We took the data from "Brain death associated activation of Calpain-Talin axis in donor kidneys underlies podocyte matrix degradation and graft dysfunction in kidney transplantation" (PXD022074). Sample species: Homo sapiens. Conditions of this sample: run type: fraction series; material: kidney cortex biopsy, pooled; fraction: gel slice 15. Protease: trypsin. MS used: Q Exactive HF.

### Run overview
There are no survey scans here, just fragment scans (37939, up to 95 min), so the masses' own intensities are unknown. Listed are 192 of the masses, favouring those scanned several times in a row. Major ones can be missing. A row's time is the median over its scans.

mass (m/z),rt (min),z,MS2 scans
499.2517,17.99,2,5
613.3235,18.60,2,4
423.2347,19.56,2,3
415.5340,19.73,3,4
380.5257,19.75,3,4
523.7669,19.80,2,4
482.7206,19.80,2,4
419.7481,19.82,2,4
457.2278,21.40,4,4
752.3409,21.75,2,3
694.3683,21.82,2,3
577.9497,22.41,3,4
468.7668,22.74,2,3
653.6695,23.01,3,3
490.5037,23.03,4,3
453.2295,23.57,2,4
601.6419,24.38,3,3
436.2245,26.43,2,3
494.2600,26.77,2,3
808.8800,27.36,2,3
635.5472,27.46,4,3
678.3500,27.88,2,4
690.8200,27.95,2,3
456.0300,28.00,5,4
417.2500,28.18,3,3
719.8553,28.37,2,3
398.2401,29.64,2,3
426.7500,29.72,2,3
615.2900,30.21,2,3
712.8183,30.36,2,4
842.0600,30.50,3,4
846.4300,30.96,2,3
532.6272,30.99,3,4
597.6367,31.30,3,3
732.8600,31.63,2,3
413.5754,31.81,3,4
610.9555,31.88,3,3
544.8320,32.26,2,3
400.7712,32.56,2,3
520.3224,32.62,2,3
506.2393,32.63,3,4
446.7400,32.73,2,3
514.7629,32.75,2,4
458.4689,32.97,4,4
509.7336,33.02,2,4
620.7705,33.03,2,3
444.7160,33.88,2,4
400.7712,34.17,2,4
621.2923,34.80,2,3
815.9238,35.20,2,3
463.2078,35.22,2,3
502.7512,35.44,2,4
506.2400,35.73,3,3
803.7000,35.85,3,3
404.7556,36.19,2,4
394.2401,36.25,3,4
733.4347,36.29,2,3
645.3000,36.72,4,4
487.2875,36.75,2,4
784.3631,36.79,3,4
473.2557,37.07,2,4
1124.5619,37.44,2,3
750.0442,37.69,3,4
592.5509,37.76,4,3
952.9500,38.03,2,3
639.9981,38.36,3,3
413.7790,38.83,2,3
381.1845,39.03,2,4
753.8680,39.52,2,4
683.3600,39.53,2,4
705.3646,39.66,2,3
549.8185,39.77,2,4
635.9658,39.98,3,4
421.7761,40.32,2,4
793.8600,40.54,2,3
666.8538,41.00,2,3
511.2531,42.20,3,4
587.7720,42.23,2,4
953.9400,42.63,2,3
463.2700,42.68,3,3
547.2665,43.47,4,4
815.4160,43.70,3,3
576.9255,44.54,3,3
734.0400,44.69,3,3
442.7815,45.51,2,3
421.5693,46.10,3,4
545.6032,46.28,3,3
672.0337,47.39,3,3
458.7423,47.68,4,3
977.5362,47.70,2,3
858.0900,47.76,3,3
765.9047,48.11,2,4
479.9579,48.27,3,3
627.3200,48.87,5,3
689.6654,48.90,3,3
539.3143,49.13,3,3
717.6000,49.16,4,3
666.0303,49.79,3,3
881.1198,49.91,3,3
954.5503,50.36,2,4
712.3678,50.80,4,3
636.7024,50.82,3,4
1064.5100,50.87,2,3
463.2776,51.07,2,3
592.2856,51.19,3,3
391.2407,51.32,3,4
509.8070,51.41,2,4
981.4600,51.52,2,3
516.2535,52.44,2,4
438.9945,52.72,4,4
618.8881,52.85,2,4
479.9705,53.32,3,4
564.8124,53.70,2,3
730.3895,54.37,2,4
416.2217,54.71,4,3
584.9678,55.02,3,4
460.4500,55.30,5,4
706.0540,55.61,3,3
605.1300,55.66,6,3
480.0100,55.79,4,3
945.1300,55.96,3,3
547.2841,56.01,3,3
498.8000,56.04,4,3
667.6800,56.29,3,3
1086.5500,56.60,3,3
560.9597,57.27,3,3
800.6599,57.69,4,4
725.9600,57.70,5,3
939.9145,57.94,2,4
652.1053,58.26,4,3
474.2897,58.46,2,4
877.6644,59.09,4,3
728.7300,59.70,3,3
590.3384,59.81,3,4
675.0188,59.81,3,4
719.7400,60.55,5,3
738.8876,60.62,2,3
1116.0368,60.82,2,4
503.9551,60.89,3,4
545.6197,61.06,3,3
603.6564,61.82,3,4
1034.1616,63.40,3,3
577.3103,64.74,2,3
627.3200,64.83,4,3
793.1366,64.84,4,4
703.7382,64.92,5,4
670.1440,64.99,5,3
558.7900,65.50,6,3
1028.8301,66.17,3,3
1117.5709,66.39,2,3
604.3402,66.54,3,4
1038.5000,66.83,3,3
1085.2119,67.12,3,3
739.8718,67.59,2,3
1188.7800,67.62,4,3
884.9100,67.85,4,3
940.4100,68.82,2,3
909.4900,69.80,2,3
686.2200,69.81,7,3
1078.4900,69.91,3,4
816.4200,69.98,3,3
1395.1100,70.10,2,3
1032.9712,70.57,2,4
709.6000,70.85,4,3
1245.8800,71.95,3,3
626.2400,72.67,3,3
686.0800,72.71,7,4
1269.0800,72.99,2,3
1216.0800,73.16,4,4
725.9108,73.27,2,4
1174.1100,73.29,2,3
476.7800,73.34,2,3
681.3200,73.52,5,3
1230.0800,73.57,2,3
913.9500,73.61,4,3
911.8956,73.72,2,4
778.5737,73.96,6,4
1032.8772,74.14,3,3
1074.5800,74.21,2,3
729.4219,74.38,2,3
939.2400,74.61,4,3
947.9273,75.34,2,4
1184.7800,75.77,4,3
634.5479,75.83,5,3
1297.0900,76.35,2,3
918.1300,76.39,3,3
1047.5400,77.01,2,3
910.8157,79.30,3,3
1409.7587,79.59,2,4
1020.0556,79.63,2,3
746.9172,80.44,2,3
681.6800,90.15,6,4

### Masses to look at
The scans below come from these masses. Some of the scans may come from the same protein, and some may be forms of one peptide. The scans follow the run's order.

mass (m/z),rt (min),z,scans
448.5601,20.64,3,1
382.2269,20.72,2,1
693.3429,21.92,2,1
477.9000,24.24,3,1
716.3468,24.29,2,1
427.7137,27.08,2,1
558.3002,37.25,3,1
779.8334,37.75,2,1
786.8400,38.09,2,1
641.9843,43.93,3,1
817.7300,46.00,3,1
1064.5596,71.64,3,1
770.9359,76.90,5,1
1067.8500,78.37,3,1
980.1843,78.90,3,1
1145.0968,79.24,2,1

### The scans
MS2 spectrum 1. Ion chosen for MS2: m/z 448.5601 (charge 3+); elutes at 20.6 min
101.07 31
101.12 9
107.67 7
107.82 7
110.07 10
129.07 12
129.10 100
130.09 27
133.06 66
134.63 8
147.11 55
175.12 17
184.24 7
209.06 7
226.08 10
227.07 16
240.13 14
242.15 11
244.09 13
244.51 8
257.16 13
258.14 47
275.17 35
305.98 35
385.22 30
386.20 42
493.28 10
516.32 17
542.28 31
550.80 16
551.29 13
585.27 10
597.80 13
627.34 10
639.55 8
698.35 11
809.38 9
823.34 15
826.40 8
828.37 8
Ions assigned: [(147.11, "y(1)"), (275.17, "y(2)"), (516.32, "y(4)"), (493.28, "y(8)^2+"), (550.80, "y(9)^2+"), (244.09, "b(2)"), (828.37, "b(7)"), (129.10, "y(1)-H2O"), (130.09, "y(1)-NH3"), (257.16, "y(2)-H2O"), (258.14, "y(2)-NH3"), (385.22, "y(3)-H2O"), (386.20, "y(3)-NH3"), (627.34, "y(5)-NH3"), (542.28, "y(9)-NH3^2+"), (226.08, "b(2)-H2O"), (227.07, "b(2)-NH3"), (242.15, "internal QL"), (101.07, "immonium Q")]
Likeliest peptide: DQDRGQQLQQK
ID confidence: 99%
Alternatives: none in contention

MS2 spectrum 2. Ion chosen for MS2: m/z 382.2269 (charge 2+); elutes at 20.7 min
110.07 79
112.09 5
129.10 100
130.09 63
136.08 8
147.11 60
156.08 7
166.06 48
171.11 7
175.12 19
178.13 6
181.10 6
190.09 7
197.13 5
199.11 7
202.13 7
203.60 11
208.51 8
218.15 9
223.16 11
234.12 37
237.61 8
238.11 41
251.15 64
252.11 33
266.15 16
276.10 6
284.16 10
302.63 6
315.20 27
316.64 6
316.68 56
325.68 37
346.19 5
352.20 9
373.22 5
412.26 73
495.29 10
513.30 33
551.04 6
Ions assigned: [(147.11, "y(1)"), (218.15, "y(2)"), (315.20, "y(3)"), (412.26, "y(4)"), (513.30, "y(5)"), (325.68, "y(6)^2+"), (251.15, "b(2)"), (352.20, "b(3)"), (129.10, "y(1)-H2O"), (130.09, "y(1)-NH3"), (495.29, "y(5)-H2O"), (316.68, "y(6)-H2O^2+"), (223.16, "a(2)"), (373.22, "parent-H2O^2+"), (171.11, "internal TP-CO"), (181.10, "internal TP-H2O"), (199.11, "internal TP"), (266.15, "internal PPA"), (110.07, "immonium H")]
Likeliest peptide: IHTPPAK
ID confidence: 99%
Alternatives: none in contention

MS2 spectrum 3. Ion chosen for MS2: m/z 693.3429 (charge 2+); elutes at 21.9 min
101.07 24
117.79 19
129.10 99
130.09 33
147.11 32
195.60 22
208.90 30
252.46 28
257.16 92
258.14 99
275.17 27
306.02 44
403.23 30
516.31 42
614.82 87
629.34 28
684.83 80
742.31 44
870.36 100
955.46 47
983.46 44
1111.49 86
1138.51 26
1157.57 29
Relative to scan 1, this peptide measures about 42.01 Da heavier. Shared peaks include scan 1's y(1), y(2) and y(4). Moved by the same mass: that scan's b(7) to 870.36.
Ions assigned: [(147.11, "y(1)"), (275.17, "y(2)"), (403.23, "y(3)"), (516.31, "y(4)"), (614.82, "y(10)^2+"), (742.31, "b(6)"), (870.36, "b(7)"), (983.46, "b(8)"), (129.10, "y(1)-H2O"), (130.09, "y(1)-NH3"), (257.16, "y(2)-H2O"), (258.14, "y(2)-NH3"), (955.46, "a(8)"), (684.83, "parent-NH3^2+"), (101.07, "immonium Q")]
Likeliest peptide: (ac)-DQDRGQQLQQK
ID confidence: 90%
Alternatives: none in contention

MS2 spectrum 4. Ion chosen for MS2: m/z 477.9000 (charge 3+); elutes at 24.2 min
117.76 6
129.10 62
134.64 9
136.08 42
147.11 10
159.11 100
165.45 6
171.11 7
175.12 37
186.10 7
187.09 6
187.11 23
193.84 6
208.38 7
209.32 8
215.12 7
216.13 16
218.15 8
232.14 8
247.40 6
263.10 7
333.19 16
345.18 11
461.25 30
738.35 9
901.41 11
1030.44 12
Ions assigned: [(175.12, "y(1)"), (232.14, "y(2)"), (333.19, "y(3)"), (461.25, "y(4)"), (738.35, "y(6)"), (901.41, "y(7)"), (187.11, "b(2)"), (215.12, "y(2)-NH3"), (159.11, "a(2)"), (216.13, "internal SK"), (345.18, "internal SKE"), (136.08, "immonium Y")]
Likeliest peptide: SVSKEYYNQTGR
ID confidence: 99%
Alternatives: none in contention

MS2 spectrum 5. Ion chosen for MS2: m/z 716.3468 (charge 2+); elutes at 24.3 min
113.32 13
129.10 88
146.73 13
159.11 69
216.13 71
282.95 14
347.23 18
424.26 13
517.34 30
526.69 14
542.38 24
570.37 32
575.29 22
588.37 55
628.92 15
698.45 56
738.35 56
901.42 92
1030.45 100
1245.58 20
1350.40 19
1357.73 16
Ions assigned: [(575.29, "y(5)"), (738.35, "y(6)"), (901.42, "y(7)"), (1030.45, "y(8)"), (1245.58, "y(10)"), (159.11, "a(2)"), (216.13, "internal SK")]
Likeliest peptide: SVSKEYYNQTGR
ID confidence: 90%
Alternatives: none in contention

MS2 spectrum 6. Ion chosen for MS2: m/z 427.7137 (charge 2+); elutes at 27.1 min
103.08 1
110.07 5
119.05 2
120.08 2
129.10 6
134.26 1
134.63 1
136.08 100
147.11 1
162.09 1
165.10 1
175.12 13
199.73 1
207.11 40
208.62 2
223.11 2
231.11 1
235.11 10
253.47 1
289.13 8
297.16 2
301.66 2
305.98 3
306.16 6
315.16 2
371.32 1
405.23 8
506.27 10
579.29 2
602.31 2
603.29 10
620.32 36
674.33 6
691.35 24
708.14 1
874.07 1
Ions assigned: [(175.12, "y(1)"), (306.16, "y(2)"), (405.23, "y(3)"), (506.27, "y(4)"), (620.32, "y(5)"), (691.35, "y(6)"), (235.11, "b(2)"), (289.13, "y(2)-NH3"), (602.31, "y(5)-H2O"), (603.29, "y(5)-NH3"), (301.66, "y(5)-H2O^2+"), (674.33, "y(6)-NH3"), (207.11, "a(2)"), (231.11, "internal VM"), (297.16, "internal NTV-H2O"), (315.16, "internal NTV"), (136.08, "immonium Y")]
Likeliest peptide: YANTVMR
ID confidence: 99%
Alternatives: none in contention

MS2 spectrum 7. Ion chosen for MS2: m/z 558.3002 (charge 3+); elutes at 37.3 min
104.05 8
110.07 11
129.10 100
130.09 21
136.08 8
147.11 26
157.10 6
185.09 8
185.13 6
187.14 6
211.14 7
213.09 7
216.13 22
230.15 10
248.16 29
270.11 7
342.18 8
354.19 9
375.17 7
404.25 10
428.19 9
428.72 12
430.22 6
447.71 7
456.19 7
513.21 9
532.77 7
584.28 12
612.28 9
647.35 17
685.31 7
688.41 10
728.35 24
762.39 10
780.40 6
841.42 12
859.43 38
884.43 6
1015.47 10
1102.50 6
Ions assigned: [(147.11, "y(1)"), (248.16, "y(2)"), (688.41, "y(6)"), (780.40, "y(14)^2+"), (884.43, "b(8)"), (129.10, "y(1)-H2O"), (130.09, "y(1)-NH3"), (230.15, "y(2)-H2O"), (532.77, "b(10)-H2O^2+"), (187.14, "a(2)"), (342.18, "internal PIM"), (104.05, "immonium M"), (110.07, "immonium H")]
Likeliest peptide: ITGGRDFHTPIMVTK
ID confidence: 90%
Alternatives: none in contention

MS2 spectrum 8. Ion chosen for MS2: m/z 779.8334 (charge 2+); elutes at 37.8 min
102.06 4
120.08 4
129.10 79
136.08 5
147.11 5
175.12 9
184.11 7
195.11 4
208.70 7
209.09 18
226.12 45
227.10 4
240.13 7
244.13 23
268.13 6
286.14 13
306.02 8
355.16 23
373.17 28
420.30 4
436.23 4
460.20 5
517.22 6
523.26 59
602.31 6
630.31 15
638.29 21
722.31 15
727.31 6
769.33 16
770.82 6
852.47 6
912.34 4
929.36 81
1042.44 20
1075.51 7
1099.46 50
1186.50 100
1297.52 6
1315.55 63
Ions assigned: [(175.12, "y(1)"), (436.23, "y(4)"), (523.26, "y(5)"), (638.29, "y(6)"), (769.33, "y(7)"), (929.36, "y(8)"), (1042.44, "y(9)"), (1099.46, "y(10)"), (1186.50, "y(11)"), (1315.55, "y(12)"), (722.31, "y(13)^2+"), (244.13, "b(2)"), (373.17, "b(3)"), (460.20, "b(4)"), (517.22, "b(5)"), (630.31, "b(6)"), (912.34, "y(8)-NH3"), (1297.52, "y(12)-H2O"), (226.12, "b(2)-H2O"), (227.10, "b(2)-NH3"), (355.16, "b(3)-H2O"), (602.31, "a(6)"), (770.82, "parent-H2O^2+"), (102.06, "immonium E"), (120.08, "immonium F")]
Likeliest peptide: DKESGIC(cam)MDSGGFR
ID confidence: 99%
Alternatives: none in contention

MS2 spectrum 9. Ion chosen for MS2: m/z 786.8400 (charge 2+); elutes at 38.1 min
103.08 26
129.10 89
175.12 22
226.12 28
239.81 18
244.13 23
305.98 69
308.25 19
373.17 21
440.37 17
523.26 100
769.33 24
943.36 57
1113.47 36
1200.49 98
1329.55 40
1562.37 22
Relative to scan 8, this peptide measures about 14.01 Da heavier. The peaks in common include that scan's b(2), b(3), y(1), y(5) and y(7). Shifted by that mass: scan 8's y(8) to 943.36, y(10) to 1113.47, y(11) to 1200.49, y(12) to 1329.55.
Ions assigned: [(175.12, "y(1)"), (523.26, "y(5)"), (769.33, "y(7)"), (943.36, "y(8)"), (1113.47, "y(10)"), (1200.49, "y(11)"), (1329.55, "y(12)"), (244.13, "b(2)"), (373.17, "b(3)"), (226.12, "b(2)-H2O")]
Likeliest peptide: DKESGIC(pam)MDSGGFR
ID confidence: 90%
Alternatives: none in contention

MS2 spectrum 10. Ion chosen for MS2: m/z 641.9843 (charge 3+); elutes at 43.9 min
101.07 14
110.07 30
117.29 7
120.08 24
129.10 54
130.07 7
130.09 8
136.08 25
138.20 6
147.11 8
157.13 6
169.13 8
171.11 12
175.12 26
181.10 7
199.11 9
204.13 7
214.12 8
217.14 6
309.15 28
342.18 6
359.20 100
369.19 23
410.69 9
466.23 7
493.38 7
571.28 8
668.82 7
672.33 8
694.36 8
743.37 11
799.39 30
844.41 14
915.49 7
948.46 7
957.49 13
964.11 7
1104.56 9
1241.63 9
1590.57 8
Ions assigned: [(175.12, "y(1)"), (359.20, "y(3)"), (571.28, "y(5)"), (672.33, "y(6)"), (743.37, "y(7)"), (844.41, "y(8)"), (957.49, "y(9)"), (1104.56, "y(10)"), (1241.63, "y(11)"), (799.39, "y(14)^2+"), (199.11, "b(2)"), (410.69, "b(7)^2+"), (342.18, "y(3)-NH3"), (181.10, "b(2)-H2O"), (309.15, "b(3)-H2O"), (668.82, "b(12)-NH3^2+"), (171.11, "a(2)"), (101.07, "immonium Q"), (110.07, "immonium H"), (120.08, "immonium F")]
Likeliest peptide: PTQPC(cam)VHFLTATPDPSR
ID confidence: 99%
Alternatives: none in contention

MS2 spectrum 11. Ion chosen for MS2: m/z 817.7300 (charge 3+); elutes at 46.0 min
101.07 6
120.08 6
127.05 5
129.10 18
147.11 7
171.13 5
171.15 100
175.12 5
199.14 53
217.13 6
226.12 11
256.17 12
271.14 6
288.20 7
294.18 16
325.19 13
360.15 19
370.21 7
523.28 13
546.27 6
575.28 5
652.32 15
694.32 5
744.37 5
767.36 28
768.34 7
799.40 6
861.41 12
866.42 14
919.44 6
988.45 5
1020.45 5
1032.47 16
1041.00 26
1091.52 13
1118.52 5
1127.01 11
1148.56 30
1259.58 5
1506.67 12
Ions assigned: [(147.11, "y(1)"), (294.18, "y(2)"), (523.28, "y(4)"), (652.32, "y(5)"), (767.36, "y(6)"), (866.42, "y(7)"), (1091.52, "y(9)"), (546.27, "y(9)^2+"), (1148.56, "y(10)"), (861.41, "y(15)^2+"), (1041.00, "y(18)^2+"), (199.14, "b(2)"), (256.17, "b(3)"), (370.21, "b(4)"), (129.10, "y(1)-H2O"), (1259.58, "y(11)-NH3"), (694.32, "y(12)-H2O^2+"), (1032.47, "y(18)-NH3^2+"), (171.15, "a(2)"), (226.12, "internal PQ"), (271.14, "internal VGN"), (325.19, "internal PQV"), (360.15, "internal PFD"), (575.28, "internal PFDSK"), (101.07, "immonium Q"), (120.08, "immonium F")]
Likeliest peptide: VVGNPFDSKTEQGPQVDETQFK as its M+1 isotope
ID confidence: 65%
Alternatives: VVGN(deam)PFDSKTEQGPQVDETQFK 20%

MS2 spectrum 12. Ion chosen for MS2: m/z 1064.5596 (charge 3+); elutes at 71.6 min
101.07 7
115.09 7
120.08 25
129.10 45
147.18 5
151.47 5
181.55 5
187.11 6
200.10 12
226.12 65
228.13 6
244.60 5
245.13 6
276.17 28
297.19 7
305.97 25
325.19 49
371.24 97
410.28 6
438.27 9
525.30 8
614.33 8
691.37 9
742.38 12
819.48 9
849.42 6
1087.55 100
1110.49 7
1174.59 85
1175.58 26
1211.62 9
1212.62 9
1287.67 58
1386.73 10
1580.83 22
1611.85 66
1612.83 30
Ions assigned: [(371.24, "y(3)"), (614.33, "y(5)"), (742.38, "y(7)"), (1087.55, "y(10)"), (1174.59, "y(11)"), (1287.67, "y(12)"), (1386.73, "y(13)"), (1611.85, "y(15)"), (187.11, "b(2)"), (819.48, "b(7)"), (1211.62, "b(11)"), (691.37, "b(13)^2+"), (1580.83, "b(15)"), (200.10, "internal AQ"), (226.12, "internal PQ"), (228.13, "internal QV"), (245.13, "internal PF"), (276.17, "internal FK"), (325.19, "internal PQV"), (438.27, "internal PQVL"), (101.07, "immonium Q"), (120.08, "immonium F"), (1212.62, "b(11) iso1")]
Likeliest peptide: SVFKPFIFGMGVAQAPQVLSPTFGAQDPVR
ID confidence: 90%
Alternatives: none in contention

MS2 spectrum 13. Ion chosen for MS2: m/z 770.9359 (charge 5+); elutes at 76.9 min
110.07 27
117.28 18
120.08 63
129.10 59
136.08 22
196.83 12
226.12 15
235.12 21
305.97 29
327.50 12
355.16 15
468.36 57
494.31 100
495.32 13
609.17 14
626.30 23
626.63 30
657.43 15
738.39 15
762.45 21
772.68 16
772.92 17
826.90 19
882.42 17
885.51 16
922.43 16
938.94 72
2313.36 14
Ions assigned: no assignments
Likeliest peptide: not identified

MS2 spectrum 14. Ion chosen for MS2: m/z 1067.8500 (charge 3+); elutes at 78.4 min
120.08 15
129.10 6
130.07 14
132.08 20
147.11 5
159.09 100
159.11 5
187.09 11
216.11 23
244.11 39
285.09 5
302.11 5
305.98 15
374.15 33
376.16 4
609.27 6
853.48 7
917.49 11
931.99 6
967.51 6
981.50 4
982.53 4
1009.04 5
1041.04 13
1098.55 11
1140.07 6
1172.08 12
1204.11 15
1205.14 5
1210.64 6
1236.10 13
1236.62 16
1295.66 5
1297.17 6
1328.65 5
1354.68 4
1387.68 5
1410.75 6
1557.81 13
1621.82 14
Ions assigned: [(147.11, "y(1)"), (917.49, "y(8)"), (1621.82, "y(14)"), (931.99, "y(16)^2+"), (967.51, "y(17)^2+"), (1041.04, "y(18)^2+"), (1098.55, "y(19)^2+"), (1172.08, "y(20)^2+"), (1236.10, "y(22)^2+"), (1328.65, "y(24)^2+"), (244.11, "b(2)"), (129.10, "y(1)-H2O"), (853.48, "y(8)-CH4SO"), (1210.64, "y(11)-CH4SO"), (1009.04, "y(18)-CH4SO^2+"), (216.11, "a(2)"), (302.11, "internal WD"), (120.08, "immonium F"), (159.09, "immonium W")]
Likeliest peptide: GWWDGQGAFDFAQIFSLTQQPVRM(ox)EAAK as its M+1 isotope
ID confidence: 90%
Alternatives: none in contention

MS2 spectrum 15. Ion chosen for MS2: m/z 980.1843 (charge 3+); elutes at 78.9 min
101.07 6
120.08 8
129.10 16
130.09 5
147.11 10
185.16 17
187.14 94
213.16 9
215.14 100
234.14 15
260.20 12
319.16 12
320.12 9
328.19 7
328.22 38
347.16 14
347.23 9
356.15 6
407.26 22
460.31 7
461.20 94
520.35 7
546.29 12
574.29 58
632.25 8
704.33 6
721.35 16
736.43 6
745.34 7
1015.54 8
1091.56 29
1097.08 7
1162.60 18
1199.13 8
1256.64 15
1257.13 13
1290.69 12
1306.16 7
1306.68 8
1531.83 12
Ions assigned: [(147.11, "y(1)"), (234.14, "y(2)"), (347.23, "y(3)"), (460.31, "y(4)"), (736.43, "y(6)"), (1091.56, "y(9)"), (546.29, "y(9)^2+"), (1162.60, "y(10)"), (1290.69, "y(11)"), (1531.83, "y(13)"), (1015.54, "y(18)^2+"), (1097.08, "y(19)^2+"), (1199.13, "y(21)^2+"), (1256.64, "y(22)^2+"), (1306.16, "y(23)^2+"), (215.14, "b(2)"), (328.22, "b(3)"), (129.10, "y(1)-H2O"), (130.09, "y(1)-NH3"), (187.14, "a(2)"), (185.16, "internal LV-CO"), (213.16, "internal LV"), (320.12, "internal DGF"), (328.19, "internal LVD"), (356.15, "internal PEE"), (745.34, "internal PEEFEL"), (101.07, "immonium Q"), (120.08, "immonium F")]
Likeliest peptide: TLLVDGFYAAEQVLQKAPEEFELLSK
ID confidence: 99%
Alternatives: none in contention

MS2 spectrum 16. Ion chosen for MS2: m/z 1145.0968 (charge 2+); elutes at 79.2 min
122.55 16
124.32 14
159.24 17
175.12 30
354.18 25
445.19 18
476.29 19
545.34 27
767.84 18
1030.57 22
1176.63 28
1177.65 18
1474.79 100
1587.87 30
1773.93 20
Ions assigned: [(175.12, "y(1)"), (545.34, "y(5)"), (1176.63, "y(11)"), (1474.79, "y(15)"), (1587.87, "y(16)"), (1773.93, "y(17)"), (445.19, "b(4)")]
Likeliest peptide: ANC(cam)VAWLGGAIFGALQDILGSR
ID confidence: 90%
Alternatives: none in contention

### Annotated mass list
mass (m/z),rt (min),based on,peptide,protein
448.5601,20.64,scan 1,DQDRGQQLQQK,SCRN2
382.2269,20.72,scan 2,IHTPPAK,ACTR10
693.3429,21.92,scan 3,(ac)-DQDRGQQLQQK,SCRN2
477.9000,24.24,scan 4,SVSKEYYNQTGR,ACTR10
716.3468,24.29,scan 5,SVSKEYYNQTGR,ACTR10
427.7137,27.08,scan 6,YANTVMR,TMLHE
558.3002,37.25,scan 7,ITGGRDFHTPIMVTK,PDLIM2
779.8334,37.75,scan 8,DKESGIC(cam)MDSGGFR,SCRN2
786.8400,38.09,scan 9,DKESGIC(pam)MDSGGFR,SCRN2
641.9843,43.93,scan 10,PTQPC(cam)VHFLTATPDPSR,SCRN2
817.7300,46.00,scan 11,VVGNPFDSKTEQGPQVDETQFK as its M+1 isotope (modification uncertain),ALDH2
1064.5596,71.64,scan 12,SVFKPFIFGMGVAQAPQVLSPTFGAQDPVR,SCRN2
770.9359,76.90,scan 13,unassigned,-
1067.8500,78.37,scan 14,GWWDGQGAFDFAQIFSLTQQPVRM(ox)EAAK as its M+1 isotope,SCRN2
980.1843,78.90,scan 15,TLLVDGFYAAEQVLQKAPEEFELLSK,TMLHE
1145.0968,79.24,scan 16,ANC(cam)VAWLGGAIFGALQDILGSR,ACTR10

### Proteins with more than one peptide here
- Scans 1, 3, 8, 9, 10, 12 and 14: 5 peptides of Secernin-2 (SCRN2, Q96FV2). These scans cover residues 216-243, 271-284, 297-343 and 372-382 of its 425 residues.
- Scans 2, 4, 5 and 16: 3 peptides of Actin-related protein 10 (ACTR10, Q9NZ32). These scans cover residues 343-383 of its 417 residues.
- Scans 6 and 15: 2 peptides of Trimethyllysine dioxygenase, mitochondrial (TMLHE, Q9NVH6). These scans cover residues 64-70 and 269-294 of its 421 residues.